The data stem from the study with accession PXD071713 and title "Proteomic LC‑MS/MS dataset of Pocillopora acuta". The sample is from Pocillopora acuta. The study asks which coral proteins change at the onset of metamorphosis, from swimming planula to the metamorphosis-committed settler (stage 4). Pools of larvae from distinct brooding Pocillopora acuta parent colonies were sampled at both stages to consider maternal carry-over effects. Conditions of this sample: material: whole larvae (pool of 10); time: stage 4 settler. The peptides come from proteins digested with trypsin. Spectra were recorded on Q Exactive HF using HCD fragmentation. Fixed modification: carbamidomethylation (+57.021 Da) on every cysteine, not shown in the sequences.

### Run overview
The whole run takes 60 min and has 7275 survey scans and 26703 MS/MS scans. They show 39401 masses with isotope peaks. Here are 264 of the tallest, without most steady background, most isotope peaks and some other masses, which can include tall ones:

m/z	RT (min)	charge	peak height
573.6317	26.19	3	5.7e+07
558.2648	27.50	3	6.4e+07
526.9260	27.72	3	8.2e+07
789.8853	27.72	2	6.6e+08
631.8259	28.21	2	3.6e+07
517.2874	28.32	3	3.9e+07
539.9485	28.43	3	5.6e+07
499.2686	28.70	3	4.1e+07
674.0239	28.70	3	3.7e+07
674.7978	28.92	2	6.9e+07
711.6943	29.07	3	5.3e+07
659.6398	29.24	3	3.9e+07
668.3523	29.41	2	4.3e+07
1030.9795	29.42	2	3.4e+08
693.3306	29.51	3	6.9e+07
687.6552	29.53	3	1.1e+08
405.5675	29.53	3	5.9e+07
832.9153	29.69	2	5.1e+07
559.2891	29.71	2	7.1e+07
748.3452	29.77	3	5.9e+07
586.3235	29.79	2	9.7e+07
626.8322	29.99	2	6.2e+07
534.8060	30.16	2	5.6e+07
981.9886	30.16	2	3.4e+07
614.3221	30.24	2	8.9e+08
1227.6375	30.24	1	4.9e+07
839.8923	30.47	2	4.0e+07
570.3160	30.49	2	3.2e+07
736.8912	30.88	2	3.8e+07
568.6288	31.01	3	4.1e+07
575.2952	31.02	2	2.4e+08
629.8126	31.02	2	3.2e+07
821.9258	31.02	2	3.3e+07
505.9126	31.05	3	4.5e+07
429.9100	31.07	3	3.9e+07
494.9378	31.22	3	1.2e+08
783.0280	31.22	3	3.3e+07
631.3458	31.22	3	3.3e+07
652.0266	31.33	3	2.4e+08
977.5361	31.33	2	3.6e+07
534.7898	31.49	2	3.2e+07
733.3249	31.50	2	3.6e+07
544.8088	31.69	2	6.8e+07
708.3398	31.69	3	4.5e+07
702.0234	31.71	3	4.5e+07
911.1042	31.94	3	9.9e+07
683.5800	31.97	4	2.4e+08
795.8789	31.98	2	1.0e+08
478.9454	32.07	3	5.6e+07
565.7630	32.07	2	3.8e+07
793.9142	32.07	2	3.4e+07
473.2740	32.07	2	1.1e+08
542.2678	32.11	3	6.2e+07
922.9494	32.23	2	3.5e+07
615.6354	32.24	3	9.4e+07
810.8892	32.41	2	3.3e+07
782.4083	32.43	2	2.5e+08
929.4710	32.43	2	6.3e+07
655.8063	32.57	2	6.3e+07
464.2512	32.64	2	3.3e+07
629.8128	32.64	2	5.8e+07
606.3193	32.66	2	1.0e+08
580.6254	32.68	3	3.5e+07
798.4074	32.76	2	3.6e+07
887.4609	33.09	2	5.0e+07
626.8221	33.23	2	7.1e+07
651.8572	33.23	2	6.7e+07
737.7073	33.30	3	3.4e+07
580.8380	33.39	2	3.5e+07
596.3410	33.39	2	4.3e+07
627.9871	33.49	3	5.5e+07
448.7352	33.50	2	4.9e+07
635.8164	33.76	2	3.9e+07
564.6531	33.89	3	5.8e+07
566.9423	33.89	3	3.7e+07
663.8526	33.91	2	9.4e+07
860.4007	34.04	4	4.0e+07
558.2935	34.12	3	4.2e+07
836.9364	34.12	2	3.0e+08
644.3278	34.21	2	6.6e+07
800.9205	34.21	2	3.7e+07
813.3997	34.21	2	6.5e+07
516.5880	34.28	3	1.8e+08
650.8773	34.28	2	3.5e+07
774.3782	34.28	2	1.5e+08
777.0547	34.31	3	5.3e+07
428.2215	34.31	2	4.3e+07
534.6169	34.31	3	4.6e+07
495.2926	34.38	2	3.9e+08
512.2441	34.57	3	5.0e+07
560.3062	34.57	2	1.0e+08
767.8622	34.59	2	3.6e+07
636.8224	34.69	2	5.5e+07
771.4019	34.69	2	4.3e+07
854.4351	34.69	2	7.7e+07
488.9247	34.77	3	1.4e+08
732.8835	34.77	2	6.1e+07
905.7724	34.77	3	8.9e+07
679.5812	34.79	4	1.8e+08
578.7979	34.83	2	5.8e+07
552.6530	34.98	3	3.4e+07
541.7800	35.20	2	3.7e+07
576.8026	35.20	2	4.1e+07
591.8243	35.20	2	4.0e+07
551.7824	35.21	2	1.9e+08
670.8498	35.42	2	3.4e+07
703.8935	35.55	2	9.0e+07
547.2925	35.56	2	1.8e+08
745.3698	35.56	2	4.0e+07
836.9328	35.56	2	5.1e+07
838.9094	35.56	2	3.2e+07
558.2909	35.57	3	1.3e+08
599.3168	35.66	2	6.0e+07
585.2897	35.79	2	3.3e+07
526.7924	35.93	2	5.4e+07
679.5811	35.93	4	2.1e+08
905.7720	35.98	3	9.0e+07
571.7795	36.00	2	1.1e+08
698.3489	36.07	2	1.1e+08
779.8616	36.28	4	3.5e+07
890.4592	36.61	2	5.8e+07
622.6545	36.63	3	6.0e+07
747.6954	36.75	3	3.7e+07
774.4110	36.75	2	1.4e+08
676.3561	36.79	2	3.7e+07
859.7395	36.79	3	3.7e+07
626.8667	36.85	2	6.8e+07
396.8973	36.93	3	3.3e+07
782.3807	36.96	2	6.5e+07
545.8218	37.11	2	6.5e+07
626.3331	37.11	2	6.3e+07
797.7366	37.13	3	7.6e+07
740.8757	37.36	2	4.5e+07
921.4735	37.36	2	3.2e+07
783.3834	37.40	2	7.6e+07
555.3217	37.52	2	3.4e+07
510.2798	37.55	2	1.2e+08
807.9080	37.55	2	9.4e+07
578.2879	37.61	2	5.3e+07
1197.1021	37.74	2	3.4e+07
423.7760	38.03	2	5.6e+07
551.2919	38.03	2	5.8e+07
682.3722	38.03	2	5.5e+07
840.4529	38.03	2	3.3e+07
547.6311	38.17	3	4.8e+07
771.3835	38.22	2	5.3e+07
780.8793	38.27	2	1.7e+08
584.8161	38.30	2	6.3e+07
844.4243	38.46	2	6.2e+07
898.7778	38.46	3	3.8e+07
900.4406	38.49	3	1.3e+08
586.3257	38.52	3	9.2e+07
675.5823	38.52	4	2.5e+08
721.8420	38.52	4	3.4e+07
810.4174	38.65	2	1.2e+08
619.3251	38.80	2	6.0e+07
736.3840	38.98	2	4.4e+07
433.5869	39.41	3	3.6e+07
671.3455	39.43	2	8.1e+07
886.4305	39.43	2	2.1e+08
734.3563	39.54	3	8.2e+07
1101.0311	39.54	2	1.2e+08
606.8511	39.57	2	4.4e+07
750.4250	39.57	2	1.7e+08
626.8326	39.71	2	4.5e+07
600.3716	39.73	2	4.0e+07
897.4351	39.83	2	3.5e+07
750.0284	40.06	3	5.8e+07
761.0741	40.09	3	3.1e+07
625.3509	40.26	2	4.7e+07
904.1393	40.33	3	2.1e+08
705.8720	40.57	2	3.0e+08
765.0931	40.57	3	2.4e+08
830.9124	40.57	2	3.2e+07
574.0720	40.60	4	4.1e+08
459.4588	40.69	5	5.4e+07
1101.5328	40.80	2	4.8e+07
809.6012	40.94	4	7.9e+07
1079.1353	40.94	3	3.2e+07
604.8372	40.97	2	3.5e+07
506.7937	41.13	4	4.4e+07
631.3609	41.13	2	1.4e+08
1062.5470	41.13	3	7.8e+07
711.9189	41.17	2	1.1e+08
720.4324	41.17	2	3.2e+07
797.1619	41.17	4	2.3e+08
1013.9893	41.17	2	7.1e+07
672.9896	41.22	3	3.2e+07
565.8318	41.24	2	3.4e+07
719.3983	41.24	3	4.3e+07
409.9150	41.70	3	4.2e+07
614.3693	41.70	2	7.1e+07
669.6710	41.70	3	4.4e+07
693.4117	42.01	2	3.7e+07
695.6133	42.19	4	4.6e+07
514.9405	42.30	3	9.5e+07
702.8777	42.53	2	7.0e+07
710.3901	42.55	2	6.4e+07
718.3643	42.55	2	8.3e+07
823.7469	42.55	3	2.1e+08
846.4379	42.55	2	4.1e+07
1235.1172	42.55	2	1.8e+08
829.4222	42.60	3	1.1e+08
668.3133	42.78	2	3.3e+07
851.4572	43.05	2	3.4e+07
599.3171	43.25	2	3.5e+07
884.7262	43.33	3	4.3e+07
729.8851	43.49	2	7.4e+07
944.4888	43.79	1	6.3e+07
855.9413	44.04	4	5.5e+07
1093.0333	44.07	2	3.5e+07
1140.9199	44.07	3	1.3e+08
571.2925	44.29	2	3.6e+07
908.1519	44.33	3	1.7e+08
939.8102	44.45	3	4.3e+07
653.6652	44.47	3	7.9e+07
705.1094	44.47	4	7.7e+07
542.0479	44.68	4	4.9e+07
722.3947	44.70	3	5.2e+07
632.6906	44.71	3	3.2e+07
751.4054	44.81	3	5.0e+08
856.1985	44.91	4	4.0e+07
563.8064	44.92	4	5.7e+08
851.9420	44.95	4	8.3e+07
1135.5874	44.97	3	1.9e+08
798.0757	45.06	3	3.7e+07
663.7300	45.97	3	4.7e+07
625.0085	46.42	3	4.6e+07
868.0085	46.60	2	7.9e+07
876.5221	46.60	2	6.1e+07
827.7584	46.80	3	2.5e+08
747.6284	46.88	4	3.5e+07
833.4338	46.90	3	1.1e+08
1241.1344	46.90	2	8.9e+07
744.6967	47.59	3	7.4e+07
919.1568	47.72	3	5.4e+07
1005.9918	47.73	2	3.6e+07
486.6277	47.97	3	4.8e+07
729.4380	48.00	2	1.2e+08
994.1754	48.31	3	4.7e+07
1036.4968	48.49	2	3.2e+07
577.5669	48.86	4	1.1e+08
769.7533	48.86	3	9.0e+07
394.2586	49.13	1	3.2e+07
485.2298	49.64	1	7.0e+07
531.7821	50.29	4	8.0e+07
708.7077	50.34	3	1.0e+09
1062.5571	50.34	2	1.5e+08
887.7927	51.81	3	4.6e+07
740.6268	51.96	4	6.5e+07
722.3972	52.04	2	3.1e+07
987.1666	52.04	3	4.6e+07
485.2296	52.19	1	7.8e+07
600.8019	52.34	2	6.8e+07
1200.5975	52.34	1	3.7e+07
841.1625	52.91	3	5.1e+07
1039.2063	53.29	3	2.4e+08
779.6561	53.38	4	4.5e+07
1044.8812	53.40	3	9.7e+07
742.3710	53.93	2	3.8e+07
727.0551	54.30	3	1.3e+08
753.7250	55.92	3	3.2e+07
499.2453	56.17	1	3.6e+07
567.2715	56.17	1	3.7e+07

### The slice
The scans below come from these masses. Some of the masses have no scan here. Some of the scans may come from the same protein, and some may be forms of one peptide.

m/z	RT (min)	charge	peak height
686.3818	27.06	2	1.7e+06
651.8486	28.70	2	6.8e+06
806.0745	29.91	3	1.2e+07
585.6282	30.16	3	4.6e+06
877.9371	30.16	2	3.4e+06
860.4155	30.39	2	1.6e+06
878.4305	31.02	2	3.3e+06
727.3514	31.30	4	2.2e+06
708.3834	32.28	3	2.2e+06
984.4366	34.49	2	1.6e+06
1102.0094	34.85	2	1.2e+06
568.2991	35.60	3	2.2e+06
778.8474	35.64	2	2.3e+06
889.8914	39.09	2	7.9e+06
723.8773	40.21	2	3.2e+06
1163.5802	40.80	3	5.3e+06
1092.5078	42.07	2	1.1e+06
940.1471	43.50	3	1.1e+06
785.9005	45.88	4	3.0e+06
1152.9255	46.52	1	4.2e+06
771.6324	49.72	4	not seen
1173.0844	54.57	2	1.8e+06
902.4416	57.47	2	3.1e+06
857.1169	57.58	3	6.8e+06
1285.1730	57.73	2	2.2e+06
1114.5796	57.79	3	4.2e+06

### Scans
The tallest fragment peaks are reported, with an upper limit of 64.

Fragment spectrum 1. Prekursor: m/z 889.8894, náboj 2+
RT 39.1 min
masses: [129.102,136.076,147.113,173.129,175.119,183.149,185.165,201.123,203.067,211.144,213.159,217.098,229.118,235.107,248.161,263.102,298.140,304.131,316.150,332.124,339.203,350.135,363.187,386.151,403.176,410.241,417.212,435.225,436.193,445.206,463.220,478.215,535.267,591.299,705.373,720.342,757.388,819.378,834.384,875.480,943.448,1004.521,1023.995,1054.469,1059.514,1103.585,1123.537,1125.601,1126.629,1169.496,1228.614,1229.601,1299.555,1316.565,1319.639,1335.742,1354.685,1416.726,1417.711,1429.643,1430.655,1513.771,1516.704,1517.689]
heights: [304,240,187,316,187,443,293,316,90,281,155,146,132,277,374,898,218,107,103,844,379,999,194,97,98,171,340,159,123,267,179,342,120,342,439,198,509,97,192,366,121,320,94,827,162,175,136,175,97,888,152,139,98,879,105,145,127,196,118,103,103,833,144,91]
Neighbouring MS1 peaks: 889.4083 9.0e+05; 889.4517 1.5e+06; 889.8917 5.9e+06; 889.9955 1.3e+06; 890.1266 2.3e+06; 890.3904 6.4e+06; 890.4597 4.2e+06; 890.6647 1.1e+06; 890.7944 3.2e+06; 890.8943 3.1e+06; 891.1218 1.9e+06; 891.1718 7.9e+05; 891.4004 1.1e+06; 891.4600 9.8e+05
Peak annotations:
147.113: y_1 +K
248.161: y_2 +T
363.187: y_3 +D
478.215: y_4 +D
591.299: y_5 +L
720.342: y_6 +E
834.384: y_7 +N
1054.469: y_9 +YG
1169.496: y_10 +D
1316.565: y_11 +F
1429.643: y_12 +L
263.102: b_2 +FD
350.135: b_3 +S
463.220: b_4 +L
129.102: y_1-H2O
332.124: b_3-H2O
445.206: b_4-H2O
235.107: a_2
435.225: a_4
173.129: int(SL-CO)
201.123: int(SL)
203.067: int(DS)
229.118: int(LD)
298.140: int(DSL-H2O)
316.150: int(DSL)
136.076: imm(Y)
1430.655: y_12 13C
Best match: FDSLFDYGNELDDTK
Estimated confidence: 99%
Protein: Lipoxygenase domain-containing protein (pdam_00004228, A0A3M6UG69, Pocillopora damicornis)

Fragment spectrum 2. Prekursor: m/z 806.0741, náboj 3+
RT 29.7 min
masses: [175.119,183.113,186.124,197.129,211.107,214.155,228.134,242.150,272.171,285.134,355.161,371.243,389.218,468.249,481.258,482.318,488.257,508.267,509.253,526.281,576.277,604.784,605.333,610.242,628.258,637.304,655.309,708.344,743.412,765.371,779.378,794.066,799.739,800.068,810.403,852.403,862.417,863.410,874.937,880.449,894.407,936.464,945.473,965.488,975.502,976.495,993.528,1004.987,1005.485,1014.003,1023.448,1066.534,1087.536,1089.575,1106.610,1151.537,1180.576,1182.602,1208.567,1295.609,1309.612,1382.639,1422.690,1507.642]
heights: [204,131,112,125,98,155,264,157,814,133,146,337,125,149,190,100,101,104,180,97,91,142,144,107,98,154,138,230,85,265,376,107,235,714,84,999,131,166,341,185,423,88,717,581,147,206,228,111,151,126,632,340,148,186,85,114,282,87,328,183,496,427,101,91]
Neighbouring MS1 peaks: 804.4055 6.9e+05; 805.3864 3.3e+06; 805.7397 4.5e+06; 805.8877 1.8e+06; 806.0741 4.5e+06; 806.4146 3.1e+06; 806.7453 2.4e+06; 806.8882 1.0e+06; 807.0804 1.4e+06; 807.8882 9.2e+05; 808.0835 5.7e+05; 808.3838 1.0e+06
Peak annotations: no assignments
Best match: no reliable match
Part of the spectrum fits: LNSDNTLSCSFVPR [z=2] - y_1 175.119, b_2 228.134, y_2 272.171, y_3 371.243, y_6 765.371, y_7 852.403, y_8 965.488, y_9 1066.534, y_10 1180.576, y_11 1295.609, y_12 1382.639

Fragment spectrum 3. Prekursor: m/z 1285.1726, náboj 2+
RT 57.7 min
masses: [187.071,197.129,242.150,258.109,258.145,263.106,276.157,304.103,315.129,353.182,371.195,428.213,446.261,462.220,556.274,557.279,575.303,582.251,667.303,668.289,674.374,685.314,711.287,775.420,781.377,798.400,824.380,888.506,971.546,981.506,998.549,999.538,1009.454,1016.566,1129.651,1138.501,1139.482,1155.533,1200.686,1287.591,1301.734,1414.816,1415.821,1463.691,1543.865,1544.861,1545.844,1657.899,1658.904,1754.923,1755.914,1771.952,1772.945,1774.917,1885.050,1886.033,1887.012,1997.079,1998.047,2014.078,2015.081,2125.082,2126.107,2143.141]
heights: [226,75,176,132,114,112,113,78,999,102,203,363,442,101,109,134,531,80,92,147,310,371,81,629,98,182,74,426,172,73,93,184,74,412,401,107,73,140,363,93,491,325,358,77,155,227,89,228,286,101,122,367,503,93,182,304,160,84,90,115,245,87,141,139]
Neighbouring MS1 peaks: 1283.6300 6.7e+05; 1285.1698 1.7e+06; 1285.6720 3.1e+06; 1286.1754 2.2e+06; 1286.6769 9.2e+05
Peak annotations:
276.157: y_2 +EK
446.261: y_4 +GL
575.303: y_5 +E
674.374: y_6 +V
775.420: y_7 +T
888.506: y_8 +L
1016.566: y_9 +Q
1129.651: y_10 +L
1200.686: y_11 +A
1301.734: y_12 +T
1414.816: y_13 +L
1543.865: y_14 +E
1657.899: y_15 +N
1771.952: y_16 +N
1885.050: y_17 +L
2014.078: y_18 +E
187.071: b_2 +DA
315.129: b_3 +Q
428.213: b_4 +I
556.274: b_5 +Q
685.314: b_6 +E
798.400: b_7 +L
1155.533: b_10 +NNE
258.145: y_2-H2O
998.549: y_9-H2O
999.538: y_9-NH3
1754.923: y_16-NH3
2125.082: y_19-NH3
667.303: b_6-H2O
668.289: b_6-NH3
781.377: b_7-NH3
1009.454: b_9-NH3
1138.501: b_10-NH3
242.150: int(QI)
258.109: int(QE)
353.182: int(IQE-H2O)
371.195: int(IQE)
1415.821: y_13 13C
1544.861: y_14 13C
1658.904: y_15 13C
1755.914: y_16-NH3 13C
1772.945: y_16 13C
2015.081: y_18 13C
Best match: DAQIQELNNELTALQLTVEGLEK
Estimated confidence: 99%
Protein: Microtubule-associated protein RP/EB family member 1 (pdam_00003711, A0A3M6UF68, Pocillopora damicornis)

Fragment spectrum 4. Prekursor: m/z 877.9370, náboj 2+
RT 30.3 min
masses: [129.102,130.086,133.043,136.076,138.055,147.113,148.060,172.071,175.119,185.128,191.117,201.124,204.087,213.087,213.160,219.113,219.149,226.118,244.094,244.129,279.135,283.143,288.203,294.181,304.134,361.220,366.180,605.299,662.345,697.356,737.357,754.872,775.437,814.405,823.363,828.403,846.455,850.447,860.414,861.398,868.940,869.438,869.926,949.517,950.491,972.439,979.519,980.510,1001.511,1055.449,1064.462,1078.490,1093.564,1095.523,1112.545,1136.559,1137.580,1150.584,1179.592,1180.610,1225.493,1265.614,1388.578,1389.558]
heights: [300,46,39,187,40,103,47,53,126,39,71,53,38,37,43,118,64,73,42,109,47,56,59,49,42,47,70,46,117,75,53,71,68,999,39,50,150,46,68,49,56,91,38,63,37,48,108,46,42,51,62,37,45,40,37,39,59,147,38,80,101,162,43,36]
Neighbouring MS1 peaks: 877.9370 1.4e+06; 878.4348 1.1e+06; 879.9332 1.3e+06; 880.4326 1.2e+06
Peak annotations:
175.119: y_1 +R
288.203: y_2 +L
662.345: y_6
775.437: y_7 +I
979.519: y_9 +GF
1093.564: y_10 +N
1150.584: y_11 +G
1265.614: y_12 +D
697.356: y_13^2 +K
754.872: y_14^2 +D
828.403: y_15^2 +F
605.299: b_5
219.149: a_2
868.940: parent-H2O^2
869.438: parent-H2O^2 13C
Best match: VFDKDGNGFISASELR
Estimated confidence: 99%
Protein: a variant or close relative of EF-hand domain-containing protein (PMEA_00016023, A0AAU9X3D0, Pocillopora meandrina)

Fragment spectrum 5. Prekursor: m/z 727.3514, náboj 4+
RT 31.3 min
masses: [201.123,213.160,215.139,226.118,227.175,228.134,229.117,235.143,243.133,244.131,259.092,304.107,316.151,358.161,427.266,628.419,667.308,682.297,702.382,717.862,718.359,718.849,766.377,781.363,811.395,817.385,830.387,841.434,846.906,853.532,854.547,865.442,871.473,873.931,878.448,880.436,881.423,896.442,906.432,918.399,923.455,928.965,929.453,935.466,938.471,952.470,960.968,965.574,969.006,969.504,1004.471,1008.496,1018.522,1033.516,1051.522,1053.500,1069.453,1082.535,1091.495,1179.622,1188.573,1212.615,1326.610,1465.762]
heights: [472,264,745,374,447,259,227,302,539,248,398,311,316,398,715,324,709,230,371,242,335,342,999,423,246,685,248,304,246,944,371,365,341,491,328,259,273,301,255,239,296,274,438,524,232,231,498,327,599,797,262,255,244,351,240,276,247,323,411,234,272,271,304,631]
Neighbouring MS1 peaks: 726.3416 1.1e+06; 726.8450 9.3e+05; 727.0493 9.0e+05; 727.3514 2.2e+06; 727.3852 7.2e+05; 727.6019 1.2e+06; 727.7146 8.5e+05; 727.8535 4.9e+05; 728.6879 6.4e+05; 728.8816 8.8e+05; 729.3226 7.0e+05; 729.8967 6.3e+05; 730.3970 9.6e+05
Peak annotations:
1004.471: y_9
1091.495: y_10 +S
817.385: y_15^2
873.931: y_16^2 +L
1051.522: y_19^2 +NLQ
918.399: b_9
766.377: y_7-H2O
928.965: y_17-H2O^2
929.453: y_17-NH3^2
Best match: VGWSTDSANLQLGEDKLSYGYDSSGKK with an M+1 precursor
Estimated confidence: 60%
Protein: SAP domain-containing protein (pdam_00020638, A0A3M6UY15, Pocillopora damicornis), if the peptide is right

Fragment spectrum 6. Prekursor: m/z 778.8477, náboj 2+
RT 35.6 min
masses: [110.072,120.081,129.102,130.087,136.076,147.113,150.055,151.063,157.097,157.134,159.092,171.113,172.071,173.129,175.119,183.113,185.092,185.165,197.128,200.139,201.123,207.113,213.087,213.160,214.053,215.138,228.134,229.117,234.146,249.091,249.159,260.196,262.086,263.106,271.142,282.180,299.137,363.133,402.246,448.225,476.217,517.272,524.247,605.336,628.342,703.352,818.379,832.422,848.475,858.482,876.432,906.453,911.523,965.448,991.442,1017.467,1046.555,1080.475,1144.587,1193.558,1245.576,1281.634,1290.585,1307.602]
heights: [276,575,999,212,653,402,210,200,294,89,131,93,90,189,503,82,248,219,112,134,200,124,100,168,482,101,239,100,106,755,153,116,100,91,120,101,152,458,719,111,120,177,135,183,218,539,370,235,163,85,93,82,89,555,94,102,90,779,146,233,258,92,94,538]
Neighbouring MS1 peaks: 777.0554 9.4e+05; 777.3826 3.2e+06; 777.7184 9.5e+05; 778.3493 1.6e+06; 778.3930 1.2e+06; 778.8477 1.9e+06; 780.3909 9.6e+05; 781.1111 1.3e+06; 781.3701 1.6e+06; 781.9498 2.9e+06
Peak annotations:
175.119: y_1 +R
402.246: y_4 +GAV
517.272: y_5 +D
703.352: y_6 +W
818.379: y_7 +D
965.448: y_8 +F
1080.475: y_9 +D
1193.558: y_10 +L
1307.602: y_11 +N
249.091: b_2 +TM[Oxidation]
363.133: b_3 +N
476.217: b_4 +L
1290.585: y_11-NH3
185.092: b_2-CH4SO
299.137: b_3-CH4SO
448.225: a_4
171.113: int(AV)
200.139: int(NL-CO)
201.123: int(LD-CO)
228.134: int(NL)
229.117: int(LD)
262.086: int(M[Oxidation]N)
120.081: imm(F)
159.092: imm(W)
Best match: TM[Oxidation]NLDFDWDGAVR with an M+1 precursor
Estimated confidence: 99%
Protein: Lipoxygenase domain-containing protein (pdam_00004228, A0A3M6UG69, Pocillopora damicornis)

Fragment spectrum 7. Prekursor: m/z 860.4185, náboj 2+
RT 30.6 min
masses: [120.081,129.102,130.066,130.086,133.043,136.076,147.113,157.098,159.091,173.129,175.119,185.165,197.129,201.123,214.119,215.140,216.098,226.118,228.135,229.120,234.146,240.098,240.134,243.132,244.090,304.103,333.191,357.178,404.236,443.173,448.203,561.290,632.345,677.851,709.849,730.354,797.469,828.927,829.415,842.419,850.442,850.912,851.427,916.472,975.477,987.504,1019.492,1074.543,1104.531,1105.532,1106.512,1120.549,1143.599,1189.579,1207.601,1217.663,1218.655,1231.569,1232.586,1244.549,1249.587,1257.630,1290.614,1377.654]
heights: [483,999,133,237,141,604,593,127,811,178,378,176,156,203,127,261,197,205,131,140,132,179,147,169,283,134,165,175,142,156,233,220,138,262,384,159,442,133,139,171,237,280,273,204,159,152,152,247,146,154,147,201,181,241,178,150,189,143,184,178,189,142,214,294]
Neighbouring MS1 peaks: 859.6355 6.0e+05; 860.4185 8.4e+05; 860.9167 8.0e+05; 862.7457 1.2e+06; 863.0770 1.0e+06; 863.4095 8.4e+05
Peak annotations:
147.113: y_1 +K
448.203: y_4 +GED
561.290: y_5 +L
916.472: y_8 +NLQ
987.504: y_9 +A
1074.543: y_10 +S
1189.579: y_11 +D
1290.614: y_12 +T
1377.654: y_13 +S
157.098: b_2 +VG
130.086: y_1-NH3
129.102: a_2
159.091: imm(W)
Best match: VGWSTDSANLQLGEDK
Estimated confidence: 90%
Protein: SAP domain-containing protein (pdam_00020638, A0A3M6UY15, Pocillopora damicornis)

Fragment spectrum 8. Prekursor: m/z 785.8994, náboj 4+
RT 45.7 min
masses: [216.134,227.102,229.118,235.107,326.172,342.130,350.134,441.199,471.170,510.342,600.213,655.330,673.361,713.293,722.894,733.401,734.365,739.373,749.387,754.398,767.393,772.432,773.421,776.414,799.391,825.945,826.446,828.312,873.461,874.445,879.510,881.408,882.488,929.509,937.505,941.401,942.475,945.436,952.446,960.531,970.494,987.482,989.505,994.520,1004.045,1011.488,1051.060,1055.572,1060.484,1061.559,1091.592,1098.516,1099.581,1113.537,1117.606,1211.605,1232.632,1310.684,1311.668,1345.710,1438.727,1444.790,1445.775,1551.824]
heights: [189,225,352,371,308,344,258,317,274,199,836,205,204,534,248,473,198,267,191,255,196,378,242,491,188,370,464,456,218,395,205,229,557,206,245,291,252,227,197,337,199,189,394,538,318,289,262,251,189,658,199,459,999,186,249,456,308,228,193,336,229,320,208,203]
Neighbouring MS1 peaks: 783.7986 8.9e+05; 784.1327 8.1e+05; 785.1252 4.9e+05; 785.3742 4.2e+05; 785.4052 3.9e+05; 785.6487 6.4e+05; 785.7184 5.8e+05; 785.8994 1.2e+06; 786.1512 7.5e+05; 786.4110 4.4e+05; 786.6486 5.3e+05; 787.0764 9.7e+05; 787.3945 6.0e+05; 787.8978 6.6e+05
Peak annotations:
510.342: y_4
826.446: y_7 +NSD
989.505: y_8 +Y
1117.606: y_9 +K
1232.632: y_10 +D
1345.710: y_11 +L
673.361: y_11^2
1444.790: y_12 +V
722.894: y_12^2
772.432: y_13^2 +V
879.510: y_15^2 +TL
994.520: y_17^2 +DD
1051.060: y_18^2 +L
1099.581: y_19^2 +P
733.401: y_19^3
229.118: b_2 +VE
326.172: b_3 +P
828.312: b_7
941.401: b_8 +I
342.130: int(PED)
441.199: int(PLDD)
471.170: int(EPED)
600.213: int(PEDEE)
655.330: int(PLDDTL)
Best match: VEPEDEEIPLDDTLVVLDKYNSDLHLK with an M+2 precursor
Estimated confidence: 99%
Protein: SAP domain-containing protein (pdam_00020638, A0A3M6UY15, Pocillopora damicornis)

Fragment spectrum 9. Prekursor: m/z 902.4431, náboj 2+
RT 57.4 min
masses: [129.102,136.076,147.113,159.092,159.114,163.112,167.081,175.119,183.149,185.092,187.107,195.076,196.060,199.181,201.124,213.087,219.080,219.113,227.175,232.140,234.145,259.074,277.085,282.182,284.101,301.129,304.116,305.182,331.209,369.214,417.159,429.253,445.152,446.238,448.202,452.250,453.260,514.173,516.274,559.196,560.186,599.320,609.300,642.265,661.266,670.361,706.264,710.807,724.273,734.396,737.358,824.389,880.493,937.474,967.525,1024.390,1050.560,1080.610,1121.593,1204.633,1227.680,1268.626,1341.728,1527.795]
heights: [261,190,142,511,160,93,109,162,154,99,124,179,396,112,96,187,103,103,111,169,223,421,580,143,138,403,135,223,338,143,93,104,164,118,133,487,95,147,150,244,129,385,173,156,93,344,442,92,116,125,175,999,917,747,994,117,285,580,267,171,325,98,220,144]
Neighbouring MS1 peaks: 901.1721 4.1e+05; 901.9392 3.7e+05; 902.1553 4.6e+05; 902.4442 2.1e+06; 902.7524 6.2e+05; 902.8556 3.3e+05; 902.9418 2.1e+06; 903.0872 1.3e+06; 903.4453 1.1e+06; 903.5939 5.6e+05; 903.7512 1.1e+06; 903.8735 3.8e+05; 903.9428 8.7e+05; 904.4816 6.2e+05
Peak annotations:
147.113: y_1 +K
234.145: y_2 +S
305.182: y_3 +A
452.250: y_4 +F
599.320: y_5 +F
670.361: y_6 +A
880.493: y_8 +PI
967.525: y_9 +S
1080.610: y_10 +L
1227.680: y_11 +F
1341.728: y_12 +N
1527.795: y_13 +W
277.085: b_2 +EM[Oxidation]
724.273: b_5 +WNF
129.102: y_1-H2O
213.087: b_2-CH4SO
259.074: b_2-H2O
445.152: b_3-H2O
559.196: b_4-H2O
560.186: b_4-NH3
706.264: b_5-H2O
167.081: int(SP-H2O)
185.092: int(SP)
201.124: int(LS)
219.113: int(AF)
282.182: int(PIA)
301.129: int(WN)
369.214: int(SPIA)
429.253: int(PIAF)
159.092: imm(W)
Best match: EM[Oxidation]WNFLSPIAFFASK
Estimated confidence: 99%
Protein: Lipoxygenase domain-containing protein (pdam_00004228, A0A3M6UG69, Pocillopora damicornis)
Probable co-eluting peptide: SVGADNYDAMLDSVM[Oxidation]ALISQYDVGR [z=3] - y_1 175.119, b_2 187.107, y_2 232.140, y_3 331.209, y_4 446.238, y_5 609.300, y_6 737.358, y_7 824.389, y_8 937.474, y_9 1050.560, y_10 1121.593, y_11 1268.626

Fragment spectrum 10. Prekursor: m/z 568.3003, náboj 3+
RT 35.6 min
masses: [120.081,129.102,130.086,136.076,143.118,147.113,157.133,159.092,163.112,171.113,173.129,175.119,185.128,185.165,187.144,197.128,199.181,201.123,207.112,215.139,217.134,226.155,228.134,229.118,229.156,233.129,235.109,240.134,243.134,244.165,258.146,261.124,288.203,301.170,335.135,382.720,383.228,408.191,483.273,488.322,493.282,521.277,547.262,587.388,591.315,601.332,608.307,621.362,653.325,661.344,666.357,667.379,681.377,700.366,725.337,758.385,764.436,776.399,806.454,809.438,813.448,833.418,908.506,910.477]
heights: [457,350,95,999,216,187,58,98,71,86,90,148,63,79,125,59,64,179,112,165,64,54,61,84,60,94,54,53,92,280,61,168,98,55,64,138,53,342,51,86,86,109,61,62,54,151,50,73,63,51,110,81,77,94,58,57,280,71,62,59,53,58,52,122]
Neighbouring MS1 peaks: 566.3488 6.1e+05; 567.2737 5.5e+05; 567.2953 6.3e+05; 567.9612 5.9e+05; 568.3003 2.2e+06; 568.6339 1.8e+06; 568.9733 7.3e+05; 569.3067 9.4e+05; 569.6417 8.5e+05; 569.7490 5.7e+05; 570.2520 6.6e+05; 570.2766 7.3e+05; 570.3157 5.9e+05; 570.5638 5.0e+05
Peak annotations:
147.113: y_1 +K
244.165: y_2 +P
667.379: y_5 +YFI
764.436: y_6 +P
382.720: y_6^2
666.357: y_11^2
258.146: b_2 +EK
776.399: b_7
129.102: y_1-H2O
130.086: y_1-NH3
226.155: y_2-H2O
910.477: y_7-NH3
240.134: b_2-H2O
758.385: b_7-H2O
335.135: int(NGY)
408.191: int(PYF)
521.277: int(PYFI)
120.081: imm(F)
136.076: imm(Y)
Best match: EKNGYLAYPYFIPK
Estimated confidence: 99%
Protein: Lipoxygenase domain-containing protein (pdam_00004228, A0A3M6UG69, Pocillopora damicornis)

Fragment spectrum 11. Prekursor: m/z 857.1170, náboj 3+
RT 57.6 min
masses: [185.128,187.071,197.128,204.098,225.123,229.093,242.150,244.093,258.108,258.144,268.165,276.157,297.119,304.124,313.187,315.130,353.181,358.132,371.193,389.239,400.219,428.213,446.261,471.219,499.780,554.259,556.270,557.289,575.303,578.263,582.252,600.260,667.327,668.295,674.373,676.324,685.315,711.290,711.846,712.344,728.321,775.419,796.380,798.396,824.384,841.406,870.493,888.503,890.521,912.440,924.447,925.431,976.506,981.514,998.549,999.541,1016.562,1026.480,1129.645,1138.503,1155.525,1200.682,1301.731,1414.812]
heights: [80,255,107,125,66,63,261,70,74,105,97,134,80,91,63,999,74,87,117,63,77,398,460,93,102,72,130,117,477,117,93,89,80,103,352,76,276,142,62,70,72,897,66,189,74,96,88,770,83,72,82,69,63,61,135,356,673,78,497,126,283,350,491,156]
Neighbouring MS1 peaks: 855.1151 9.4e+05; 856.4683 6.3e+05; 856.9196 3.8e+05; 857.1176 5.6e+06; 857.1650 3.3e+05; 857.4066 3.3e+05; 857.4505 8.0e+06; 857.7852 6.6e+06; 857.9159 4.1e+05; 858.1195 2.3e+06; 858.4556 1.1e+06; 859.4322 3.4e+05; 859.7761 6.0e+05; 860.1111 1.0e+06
Same neutral mass as scan 3, at another charge and at about the same time. Shared peaks include scan 3's y_6, y_7, y_8, y_9, y_10, y_11, y_12 and y_13.
Peak annotations:
276.157: y_2 +EK
389.239: y_3 +L
446.261: y_4 +G
575.303: y_5 +E
674.373: y_6 +V
775.419: y_7 +T
888.503: y_8 +L
1016.562: y_9 +Q
1129.645: y_10 +L
1200.682: y_11 +A
1301.731: y_12 +T
1414.812: y_13 +L
187.071: b_2 +DA
315.130: b_3 +Q
428.213: b_4 +I
556.270: b_5 +Q
685.315: b_6 +E
798.396: b_7 +L
912.440: b_8 +N
1026.480: b_9 +N
1155.525: b_10 +E
258.144: y_2-H2O
557.289: y_5-H2O
870.493: y_8-H2O
998.549: y_9-H2O
999.541: y_9-NH3
499.780: y_9-H2O^2
297.119: b_3-H2O
668.295: b_6-NH3
1138.503: b_10-NH3
400.219: a_4
185.128: int(AL)
229.093: int(NN)
242.150: int(QI)
244.093: int(NE)
258.108: int(QE)
313.187: int(AQI)
353.181: int(IQE-H2O)
371.193: int(IQE)
471.219: int(ELNN)
Best match: DAQIQELNNELTALQLTVEGLEK
Estimated confidence: 99%
Protein: Microtubule-associated protein RP/EB family member 1 (pdam_00003711, A0A3M6UF68, Pocillopora damicornis)

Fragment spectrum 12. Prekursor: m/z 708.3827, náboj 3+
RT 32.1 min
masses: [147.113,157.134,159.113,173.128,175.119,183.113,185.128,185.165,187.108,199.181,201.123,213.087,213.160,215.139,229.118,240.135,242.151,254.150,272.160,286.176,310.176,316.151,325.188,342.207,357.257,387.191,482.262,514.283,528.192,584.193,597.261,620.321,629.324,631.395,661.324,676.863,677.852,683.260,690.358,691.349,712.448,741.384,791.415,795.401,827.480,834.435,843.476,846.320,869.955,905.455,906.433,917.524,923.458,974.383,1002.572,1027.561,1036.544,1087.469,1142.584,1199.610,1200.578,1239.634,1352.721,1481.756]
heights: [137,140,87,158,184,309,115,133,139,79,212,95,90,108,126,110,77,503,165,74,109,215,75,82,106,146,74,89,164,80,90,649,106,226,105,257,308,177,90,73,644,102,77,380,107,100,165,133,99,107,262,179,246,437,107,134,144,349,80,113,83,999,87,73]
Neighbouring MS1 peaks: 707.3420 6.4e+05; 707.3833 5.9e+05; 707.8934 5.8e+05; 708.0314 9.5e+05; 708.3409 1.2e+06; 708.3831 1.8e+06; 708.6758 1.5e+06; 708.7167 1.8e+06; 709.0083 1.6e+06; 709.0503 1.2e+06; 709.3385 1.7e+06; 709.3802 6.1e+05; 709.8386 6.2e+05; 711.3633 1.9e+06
Peak annotations:
175.119: y_1 +R
712.448: y_6
827.480: y_7 +D
1027.561: y_9 +AE
514.283: y_9^2
1142.584: y_10 +D
1239.634: y_11 +P
620.321: y_11^2
1352.721: y_12 +L
676.863: y_12^2
1481.756: y_13 +E
741.384: y_13^2
834.435: y_15^2 +SV
869.955: y_16^2 +A
201.123: b_2 +VT
272.160: b_3 +A
183.113: b_2-H2O
254.150: b_3-H2O
173.128: a_2
157.134: int(AI-CO)
159.113: int(SV-CO)
185.128: int(AI)
187.108: int(SV)
213.087: int(PD)
229.118: int(VE)
286.176: int(TAI)
316.151: int(SVE)
387.191: int(ASVE)
528.192: int(PDAED)
Best match: VTAIASVELPDAEDPKNVVR
Estimated confidence: 99%
Protein: SAP domain-containing protein (pdam_00020638, A0A3M6UY15, Pocillopora damicornis)

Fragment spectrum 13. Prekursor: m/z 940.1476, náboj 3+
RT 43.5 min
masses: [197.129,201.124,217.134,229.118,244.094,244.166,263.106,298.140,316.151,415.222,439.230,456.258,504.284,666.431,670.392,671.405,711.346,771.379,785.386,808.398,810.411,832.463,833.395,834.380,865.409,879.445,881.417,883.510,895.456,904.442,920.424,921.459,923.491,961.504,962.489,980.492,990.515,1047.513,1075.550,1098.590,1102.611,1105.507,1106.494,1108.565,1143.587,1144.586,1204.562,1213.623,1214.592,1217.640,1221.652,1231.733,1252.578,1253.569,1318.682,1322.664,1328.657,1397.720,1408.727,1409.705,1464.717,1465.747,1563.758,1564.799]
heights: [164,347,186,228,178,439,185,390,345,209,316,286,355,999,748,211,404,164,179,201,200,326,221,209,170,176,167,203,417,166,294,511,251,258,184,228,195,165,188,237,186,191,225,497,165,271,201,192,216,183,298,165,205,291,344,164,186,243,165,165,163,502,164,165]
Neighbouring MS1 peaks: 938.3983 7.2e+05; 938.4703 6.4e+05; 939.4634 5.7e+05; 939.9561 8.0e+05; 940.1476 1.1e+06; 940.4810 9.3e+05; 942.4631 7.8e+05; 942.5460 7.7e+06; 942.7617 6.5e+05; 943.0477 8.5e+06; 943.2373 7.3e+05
Peak annotations:
990.515: y_18^2
1108.565: b_19^2
1322.664: b_24^2
1564.799: y_14-H2O
1144.586: y_21-H2O^2
1409.705: parent^2
Best match: M[Oxidation]YTTKTPNGIICGIQRHLDGTVGNR
Estimated confidence: 55%
Could also be: EDVELQAYLNEVSLDGTGPNGGIGQIK with an M+2 precursor (5%)

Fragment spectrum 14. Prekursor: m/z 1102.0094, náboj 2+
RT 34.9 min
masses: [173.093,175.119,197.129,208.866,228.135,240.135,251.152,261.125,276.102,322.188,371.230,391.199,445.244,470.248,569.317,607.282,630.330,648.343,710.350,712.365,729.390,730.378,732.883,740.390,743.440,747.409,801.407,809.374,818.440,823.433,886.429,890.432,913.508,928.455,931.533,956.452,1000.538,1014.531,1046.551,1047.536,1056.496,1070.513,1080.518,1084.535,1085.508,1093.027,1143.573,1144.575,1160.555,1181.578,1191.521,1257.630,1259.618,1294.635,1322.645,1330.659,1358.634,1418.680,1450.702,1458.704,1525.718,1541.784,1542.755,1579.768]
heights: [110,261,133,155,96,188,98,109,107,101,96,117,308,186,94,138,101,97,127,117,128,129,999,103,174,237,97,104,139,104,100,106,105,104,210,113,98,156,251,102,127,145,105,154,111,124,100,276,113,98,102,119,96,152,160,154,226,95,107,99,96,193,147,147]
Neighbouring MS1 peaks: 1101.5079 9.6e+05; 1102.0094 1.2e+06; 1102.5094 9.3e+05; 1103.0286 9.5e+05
Peak annotations:
175.119: y_1 +R
470.248: y_4 +HGT
569.317: y_5 +V
1144.575: y_10
Best match: EGYTFM[Oxidation]QSVGEEFLVHGTR
Estimated confidence: 90%
Protein: SAP domain-containing protein (pdam_00020638, A0A3M6UY15, Pocillopora damicornis)

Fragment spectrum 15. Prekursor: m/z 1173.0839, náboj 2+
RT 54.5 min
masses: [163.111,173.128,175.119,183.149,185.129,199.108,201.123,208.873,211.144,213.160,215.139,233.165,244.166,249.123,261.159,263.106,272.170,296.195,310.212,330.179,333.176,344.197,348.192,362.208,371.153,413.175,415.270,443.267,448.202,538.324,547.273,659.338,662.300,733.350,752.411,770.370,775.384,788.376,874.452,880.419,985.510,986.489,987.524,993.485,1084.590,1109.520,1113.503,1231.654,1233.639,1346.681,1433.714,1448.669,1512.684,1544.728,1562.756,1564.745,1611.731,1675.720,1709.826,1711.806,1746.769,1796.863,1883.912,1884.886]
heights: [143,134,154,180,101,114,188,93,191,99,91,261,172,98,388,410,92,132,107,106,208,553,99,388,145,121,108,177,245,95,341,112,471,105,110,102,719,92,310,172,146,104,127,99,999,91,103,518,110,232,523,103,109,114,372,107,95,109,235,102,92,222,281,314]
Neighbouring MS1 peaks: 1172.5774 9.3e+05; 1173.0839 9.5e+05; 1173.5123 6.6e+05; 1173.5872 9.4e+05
Peak annotations:
333.176: y_3 +GEK
448.202: y_4 +D
547.273: y_5 +V
662.300: y_6 +D
775.384: y_7 +L
874.452: y_8 +V
987.524: y_9 +L
1084.590: y_10 +P
1231.654: y_11 +F
1346.681: y_12 +D
1433.714: y_13 +S
1562.756: y_14 +E
1709.826: y_15 +F
1796.863: y_16 +S
261.159: b_2 +LF
362.208: b_3 +T
1113.503: b_10
344.197: b_3-H2O
443.267: b_4-H2O
233.165: a_2
173.128: int(TV-CO)
183.149: int(PL-CO)
201.123: int(TV)
211.144: int(PL)
213.160: int(LV)
249.123: int(FT)
310.212: int(PLV)
330.179: int(FTV-H2O)
348.192: int(FTV)
538.324: int(PLVLD)
Best match: LFTVSSFESDFPLVLDVDGEK with an M+1 precursor
Estimated confidence: 90%
Protein: Dynein heavy chain, cytoplasmic (PMEA_00006444, A0AAU9WK06, Pocillopora meandrina)

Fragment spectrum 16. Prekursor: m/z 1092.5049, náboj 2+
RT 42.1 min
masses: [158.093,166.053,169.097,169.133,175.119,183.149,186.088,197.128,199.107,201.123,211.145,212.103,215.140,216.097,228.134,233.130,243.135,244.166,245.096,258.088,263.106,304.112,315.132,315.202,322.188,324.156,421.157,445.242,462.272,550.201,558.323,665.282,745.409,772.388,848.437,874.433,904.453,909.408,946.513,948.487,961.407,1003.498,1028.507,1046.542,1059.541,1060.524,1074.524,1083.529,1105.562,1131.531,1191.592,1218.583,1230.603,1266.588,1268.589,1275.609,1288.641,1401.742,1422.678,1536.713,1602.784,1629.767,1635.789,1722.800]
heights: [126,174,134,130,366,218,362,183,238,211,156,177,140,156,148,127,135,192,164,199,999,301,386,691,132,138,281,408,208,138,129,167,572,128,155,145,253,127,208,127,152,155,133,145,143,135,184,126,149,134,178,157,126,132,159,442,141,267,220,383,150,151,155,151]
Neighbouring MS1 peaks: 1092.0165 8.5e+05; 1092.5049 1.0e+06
Peak annotations:
315.202: y_3 +PAK
462.272: y_4 +F
745.409: y_6 +PW
874.433: y_7 +E
1003.498: y_8 +E
1131.531: y_9 +Q
1218.583: y_10 +S
1275.609: y_11 +G
1422.678: y_12 +F
1536.713: y_13 +N
1635.789: y_14 +V
1722.800: y_15 +S
186.088: b_2 +NA
315.132: b_3 +E
909.408: b_8
201.123: y_2-NH3
445.242: y_4-NH3
158.093: a_2
Best match: NAEFSVNFGSQEEPWFPAK
Estimated confidence: 99%
Protein: SAP domain-containing protein (pdam_00020638, A0A3M6UY15, Pocillopora damicornis)

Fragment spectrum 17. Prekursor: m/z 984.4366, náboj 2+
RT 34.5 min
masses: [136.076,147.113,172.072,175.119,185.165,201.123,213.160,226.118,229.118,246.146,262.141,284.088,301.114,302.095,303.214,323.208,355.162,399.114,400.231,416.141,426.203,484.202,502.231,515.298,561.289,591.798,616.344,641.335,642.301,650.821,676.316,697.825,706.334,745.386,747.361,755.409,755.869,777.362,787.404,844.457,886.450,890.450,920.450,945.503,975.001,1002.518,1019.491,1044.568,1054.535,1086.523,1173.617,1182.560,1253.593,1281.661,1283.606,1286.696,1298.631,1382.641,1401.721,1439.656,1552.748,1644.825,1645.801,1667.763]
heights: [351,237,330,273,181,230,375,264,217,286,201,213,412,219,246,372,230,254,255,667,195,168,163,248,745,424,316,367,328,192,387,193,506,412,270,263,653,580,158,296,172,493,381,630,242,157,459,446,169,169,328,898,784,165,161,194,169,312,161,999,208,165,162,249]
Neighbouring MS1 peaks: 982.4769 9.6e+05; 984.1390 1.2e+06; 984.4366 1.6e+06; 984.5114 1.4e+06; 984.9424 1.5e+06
Peak annotations:
147.113: y_1 +K
262.141: y_2 +D
561.289: y_5 +GLE
676.316: y_6 +D
777.362: y_7 +T
890.450: y_8 +L
1019.491: y_9 +E
1182.560: y_10 +Y
1253.593: y_11 +A
1382.641: y_12 +E
1439.656: y_13 +G
1552.748: y_14 +L
1667.763: y_15 +D
172.072: b_2 +NG
301.114: b_3 +E
416.141: b_4 +D
284.088: b_3-NH3
399.114: b_4-NH3
201.123: int(DL-CO)
229.118: int(DL)
136.076: imm(Y)
Best match: NGEDLGEAYELTDGLEDK
Estimated confidence: 99%
Protein: SAP domain-containing protein (pdam_00020638, A0A3M6UY15, Pocillopora damicornis)

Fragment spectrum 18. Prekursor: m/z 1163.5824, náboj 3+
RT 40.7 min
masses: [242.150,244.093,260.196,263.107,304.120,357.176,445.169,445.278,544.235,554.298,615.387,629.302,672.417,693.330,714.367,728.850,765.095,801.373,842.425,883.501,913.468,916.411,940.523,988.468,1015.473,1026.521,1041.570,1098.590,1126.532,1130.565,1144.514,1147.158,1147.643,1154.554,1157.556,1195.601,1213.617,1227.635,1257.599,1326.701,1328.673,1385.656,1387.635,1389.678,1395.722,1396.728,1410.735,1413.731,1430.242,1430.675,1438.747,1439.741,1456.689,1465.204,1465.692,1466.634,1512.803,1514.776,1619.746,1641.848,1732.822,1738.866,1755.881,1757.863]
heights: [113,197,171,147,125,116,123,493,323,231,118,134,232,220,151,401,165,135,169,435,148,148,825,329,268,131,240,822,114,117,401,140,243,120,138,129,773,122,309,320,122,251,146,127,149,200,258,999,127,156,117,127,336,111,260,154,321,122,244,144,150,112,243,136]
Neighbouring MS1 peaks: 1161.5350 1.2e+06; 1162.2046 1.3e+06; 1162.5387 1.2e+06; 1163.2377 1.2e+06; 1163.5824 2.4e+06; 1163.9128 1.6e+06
Peak annotations:
260.196: y_2 +IK
445.278: y_4 +GQ
615.387: y_6 +GI
883.501: y_9 +PNG
940.523: y_10 +G
1041.570: y_11 +T
1098.590: y_12 +G
1213.617: y_13 +D
1326.701: y_14 +L
1413.731: y_15 +S
1512.803: y_16 +V
1641.848: y_17 +E
1755.881: y_18 +N
445.169: b_4
544.235: b_5 +V
801.373: b_7 +KE
1015.473: b_9 +DV
1144.514: b_10 +E
1257.599: b_11 +L
629.302: b_11^2
1385.656: b_12 +Q
693.330: b_12^2
1456.689: b_13 +A
728.850: b_13^2
1619.746: b_14 +Y
988.468: b_17^2 +LNE
1465.692: b_28^2
1195.601: y_13-H2O
1395.722: y_15-H2O
1738.866: y_18-NH3
242.150: int(LQ)
244.093: int(DQ)
357.176: int(LNE)
1396.728: y_15-H2O 13C
Best match: SDQNVKEDVELQAYLNEVSLDGTGPNGGIGQIK with an M+1 precursor
Estimated confidence: 99%
Protein: Lipoxygenase domain-containing protein (pdam_00004228, A0A3M6UG69, Pocillopora damicornis)

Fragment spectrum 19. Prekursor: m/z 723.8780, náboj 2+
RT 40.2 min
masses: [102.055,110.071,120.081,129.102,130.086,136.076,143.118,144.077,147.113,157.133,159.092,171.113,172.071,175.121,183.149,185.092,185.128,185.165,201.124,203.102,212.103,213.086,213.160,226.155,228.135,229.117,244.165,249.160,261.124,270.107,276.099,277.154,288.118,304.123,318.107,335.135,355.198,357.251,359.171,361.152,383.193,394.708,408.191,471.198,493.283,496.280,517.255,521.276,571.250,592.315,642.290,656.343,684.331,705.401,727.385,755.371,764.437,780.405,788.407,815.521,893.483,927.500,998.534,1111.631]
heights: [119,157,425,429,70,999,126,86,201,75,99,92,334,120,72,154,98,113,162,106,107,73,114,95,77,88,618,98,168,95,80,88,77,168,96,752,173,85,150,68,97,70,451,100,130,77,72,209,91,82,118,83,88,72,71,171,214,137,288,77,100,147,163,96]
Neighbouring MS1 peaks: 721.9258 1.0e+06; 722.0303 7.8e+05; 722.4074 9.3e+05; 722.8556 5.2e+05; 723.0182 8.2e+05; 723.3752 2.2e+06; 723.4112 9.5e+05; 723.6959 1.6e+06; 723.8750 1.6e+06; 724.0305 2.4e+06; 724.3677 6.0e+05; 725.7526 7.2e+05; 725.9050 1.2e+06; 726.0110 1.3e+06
Peak annotations:
147.113: y_1 +K
244.165: y_2 +P
357.251: y_3 +I
764.437: y_6 +PYF
927.500: y_7 +Y
998.534: y_8 +A
172.071: b_2 +NG
335.135: b_3 +Y
129.102: y_1-H2O
130.086: y_1-NH3
226.155: y_2-H2O
318.107: b_3-NH3
144.077: a_2
157.133: int(LA-CO)
185.128: int(LA)
249.160: int(YL-CO)
261.124: int(YP)
277.154: int(YL)
408.191: int(PYF)
521.276: int(PYFI)
120.081: imm(F)
136.076: imm(Y)
Best match: NGYLAYPYFIPK with an M+1 precursor
Estimated confidence: 99%
Protein: Lipoxygenase domain-containing protein (pdam_00004228, A0A3M6UG69, Pocillopora damicornis)

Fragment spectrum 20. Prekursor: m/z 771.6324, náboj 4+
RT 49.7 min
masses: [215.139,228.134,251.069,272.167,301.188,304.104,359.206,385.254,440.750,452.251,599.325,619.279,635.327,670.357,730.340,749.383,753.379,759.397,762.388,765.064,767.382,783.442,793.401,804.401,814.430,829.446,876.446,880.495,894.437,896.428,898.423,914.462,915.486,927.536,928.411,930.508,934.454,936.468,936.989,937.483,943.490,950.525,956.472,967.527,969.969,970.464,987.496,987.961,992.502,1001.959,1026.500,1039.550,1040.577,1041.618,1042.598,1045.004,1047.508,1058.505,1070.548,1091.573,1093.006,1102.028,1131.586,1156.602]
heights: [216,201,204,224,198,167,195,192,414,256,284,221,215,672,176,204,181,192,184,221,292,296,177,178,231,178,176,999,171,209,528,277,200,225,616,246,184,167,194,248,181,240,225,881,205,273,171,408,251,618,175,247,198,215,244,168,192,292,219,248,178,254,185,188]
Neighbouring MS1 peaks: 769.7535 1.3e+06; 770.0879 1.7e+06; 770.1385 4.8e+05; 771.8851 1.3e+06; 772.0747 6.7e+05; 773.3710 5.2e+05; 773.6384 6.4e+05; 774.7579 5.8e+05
Peak annotations:
452.251: y_4
599.325: y_5 +F
670.357: y_6 +A
783.442: y_7 +I
880.495: y_8 +P
440.750: y_8^2
967.527: y_9 +S
767.382: y_19^3
898.423: b_8
928.411: b_15^2
619.279: b_15^3
1001.959: b_16^2 +F
1058.505: b_17^2 +L
1102.028: b_18^2 +S
1093.006: b_18-H2O^2
Best match: APDLTERDPQREM[Oxidation]WNFLSPIAFFASK with an M+1 precursor
Estimated confidence: 85%
Protein: Lipoxygenase domain-containing protein (pdam_00004228, A0A3M6UG69, Pocillopora damicornis)

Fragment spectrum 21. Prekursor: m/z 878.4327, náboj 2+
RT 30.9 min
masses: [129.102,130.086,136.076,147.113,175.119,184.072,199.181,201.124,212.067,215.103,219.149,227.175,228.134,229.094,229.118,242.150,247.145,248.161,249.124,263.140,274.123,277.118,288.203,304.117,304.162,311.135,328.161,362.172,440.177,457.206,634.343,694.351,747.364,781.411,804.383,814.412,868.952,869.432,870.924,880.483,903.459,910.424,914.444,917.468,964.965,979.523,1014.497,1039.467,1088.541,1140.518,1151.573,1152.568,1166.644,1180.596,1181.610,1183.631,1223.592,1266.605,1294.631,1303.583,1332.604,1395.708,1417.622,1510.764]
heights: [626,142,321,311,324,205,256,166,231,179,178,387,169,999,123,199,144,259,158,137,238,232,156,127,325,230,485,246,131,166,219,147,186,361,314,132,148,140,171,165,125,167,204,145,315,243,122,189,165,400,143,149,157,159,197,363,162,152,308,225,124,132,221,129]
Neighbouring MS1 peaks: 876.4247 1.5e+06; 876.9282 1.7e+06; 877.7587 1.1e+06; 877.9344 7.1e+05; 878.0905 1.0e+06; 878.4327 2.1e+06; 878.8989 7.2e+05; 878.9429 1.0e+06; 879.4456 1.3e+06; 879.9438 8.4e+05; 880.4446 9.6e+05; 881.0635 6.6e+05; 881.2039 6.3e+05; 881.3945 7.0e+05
Compared with scan 4, this peptide measures about 0.99 Da heavier. The peaks in common include that scan's y_1, y_2 and y_9. Moved by the same mass: that scan's y_11 to 1151.573, y_12 to 1266.605.
Peak annotations:
175.119: y_1 +R
288.203: y_2 +L
979.523: y_9
1151.573: y_11 +GN[Deamidated]
1266.605: y_12 +D
247.145: b_2 +VF
362.172: b_3 +D
219.149: a_2
869.432: parent-H2O^2
1152.568: y_11 13C
Best match: VFDKDGN[Deamidated]GFISASELR
Estimated confidence: 80%
Protein: a variant or close relative of EF-hand domain-containing protein (PMEA_00016023, A0AAU9X3D0, Pocillopora meandrina), if the peptide is right

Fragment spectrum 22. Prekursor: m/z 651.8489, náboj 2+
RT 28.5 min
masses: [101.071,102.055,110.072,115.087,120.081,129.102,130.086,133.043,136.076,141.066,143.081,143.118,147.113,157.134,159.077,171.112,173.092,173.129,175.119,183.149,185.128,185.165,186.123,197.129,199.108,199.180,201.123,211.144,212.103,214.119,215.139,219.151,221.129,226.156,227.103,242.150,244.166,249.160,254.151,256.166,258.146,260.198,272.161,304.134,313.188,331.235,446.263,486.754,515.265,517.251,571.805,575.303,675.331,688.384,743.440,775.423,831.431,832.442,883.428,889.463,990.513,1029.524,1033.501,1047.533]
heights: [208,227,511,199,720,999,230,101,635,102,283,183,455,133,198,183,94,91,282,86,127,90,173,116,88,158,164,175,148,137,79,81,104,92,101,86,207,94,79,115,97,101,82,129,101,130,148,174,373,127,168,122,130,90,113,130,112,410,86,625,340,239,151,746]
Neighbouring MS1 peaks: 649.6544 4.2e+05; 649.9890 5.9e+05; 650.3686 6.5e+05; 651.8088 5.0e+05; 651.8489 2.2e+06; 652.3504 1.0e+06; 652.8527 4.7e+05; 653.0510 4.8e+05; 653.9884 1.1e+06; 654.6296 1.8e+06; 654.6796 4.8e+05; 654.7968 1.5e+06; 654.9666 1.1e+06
Peak annotations:
147.113: y_1 +K
260.198: y_2 +I
331.235: y_3 +A
446.263: y_4 +D
575.303: y_5 +E
688.384: y_6 +L
775.423: y_7 +S
832.442: y_8 +G
889.463: y_9 +G
990.513: y_10 +T
1047.533: y_11 +G
143.081: b_2 +AA
256.166: b_3 +L
313.188: b_4 +G
129.102: y_1-H2O
130.086: y_1-NH3
486.754: y_10-H2O^2
1029.524: y_11-H2O
515.265: y_11-H2O^2
571.805: y_12-H2O^2
115.087: a_2
242.150: int(ALG)
254.151: int(LGT-H2O)
258.146: int(GSL)
272.161: int(LGT)
102.055: imm(E)
Best match: AALGTGGSLEDAIK
Estimated confidence: 99%
Protein: Lipoxygenase domain-containing protein (pdam_00004228, A0A3M6UG69, Pocillopora damicornis)

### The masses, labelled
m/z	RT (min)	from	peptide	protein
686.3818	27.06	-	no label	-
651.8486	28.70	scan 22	AALGTGGSLEDAIK	Lipoxygenase domain-containing protein (A0A3M6UG69)
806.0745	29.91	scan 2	no label	-
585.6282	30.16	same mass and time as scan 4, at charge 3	VFDKDGNGFISASELR	a variant or close relative of EF-hand domain-containing protein (A0AAU9X3D0)
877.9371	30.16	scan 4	VFDKDGNGFISASELR	a variant or close relative of EF-hand domain-containing protein (A0AAU9X3D0)
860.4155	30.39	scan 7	VGWSTDSANLQLGEDK	SAP domain-containing protein (A0A3M6UY15)
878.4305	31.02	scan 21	VFDKDGN[Deamidated]GFISASELR (uncertain)	a variant or close relative of EF-hand domain-containing protein (A0AAU9X3D0), if the peptide is right
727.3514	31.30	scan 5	VGWSTDSANLQLGEDKLSYGYDSSGKK with an M+1 precursor (uncertain)	SAP domain-containing protein (A0A3M6UY15), if the peptide is right
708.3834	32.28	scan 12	VTAIASVELPDAEDPKNVVR	SAP domain-containing protein (A0A3M6UY15)
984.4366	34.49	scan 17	NGEDLGEAYELTDGLEDK	SAP domain-containing protein (A0A3M6UY15)
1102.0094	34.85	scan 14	EGYTFM[Oxidation]QSVGEEFLVHGTR	SAP domain-containing protein (A0A3M6UY15)
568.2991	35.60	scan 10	EKNGYLAYPYFIPK	Lipoxygenase domain-containing protein (A0A3M6UG69)
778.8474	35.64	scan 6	TM[Oxidation]NLDFDWDGAVR with an M+1 precursor	Lipoxygenase domain-containing protein (A0A3M6UG69)
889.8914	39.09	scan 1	FDSLFDYGNELDDTK	Lipoxygenase domain-containing protein (A0A3M6UG69)
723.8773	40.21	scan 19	NGYLAYPYFIPK with an M+1 precursor	Lipoxygenase domain-containing protein (A0A3M6UG69)
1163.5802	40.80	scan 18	SDQNVKEDVELQAYLNEVSLDGTGPNGGIGQIK with an M+1 precursor	Lipoxygenase domain-containing protein (A0A3M6UG69)
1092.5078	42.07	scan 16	NAEFSVNFGSQEEPWFPAK	SAP domain-containing protein (A0A3M6UY15)
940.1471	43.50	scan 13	M[Oxidation]YTTKTPNGIICGIQRHLDGTVGNR (uncertain)	-
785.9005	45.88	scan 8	VEPEDEEIPLDDTLVVLDKYNSDLHLK with an M+2 precursor	SAP domain-containing protein (A0A3M6UY15)
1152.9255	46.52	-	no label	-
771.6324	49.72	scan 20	APDLTERDPQREM[Oxidation]WNFLSPIAFFASK with an M+1 precursor	Lipoxygenase domain-containing protein (A0A3M6UG69)
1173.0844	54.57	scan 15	LFTVSSFESDFPLVLDVDGEK with an M+1 precursor	Dynein heavy chain, cytoplasmic (A0AAU9WK06)
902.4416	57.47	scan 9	EM[Oxidation]WNFLSPIAFFASK	Lipoxygenase domain-containing protein (A0A3M6UG69)
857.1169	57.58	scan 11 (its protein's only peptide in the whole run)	DAQIQELNNELTALQLTVEGLEK	Microtubule-associated protein RP/EB family member 1 (A0A3M6UF68) (rests on one peptide)
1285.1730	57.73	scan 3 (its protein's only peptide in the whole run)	DAQIQELNNELTALQLTVEGLEK	Microtubule-associated protein RP/EB family member 1 (A0A3M6UF68) (rests on one peptide)
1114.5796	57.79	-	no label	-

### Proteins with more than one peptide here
- Scans 1, 6, 9, 10, 18, 19, 20 and 22: 8 peptides of Lipoxygenase domain-containing protein (pdam_00004228, A0A3M6UG69, Pocillopora damicornis). These scans cover residues 277-303, 321-346, 527-559, 644-658 and 686-699 of its 707 residues.
- Scans 7, 8, 12, 14, 16 and 17: 6 peptides of SAP domain-containing protein (pdam_00020638, A0A3M6UY15, Pocillopora damicornis). These scans cover residues 200-226, 266-301, 349-366 and 376-413 of its 807 residues. Scan 5 may belong here too.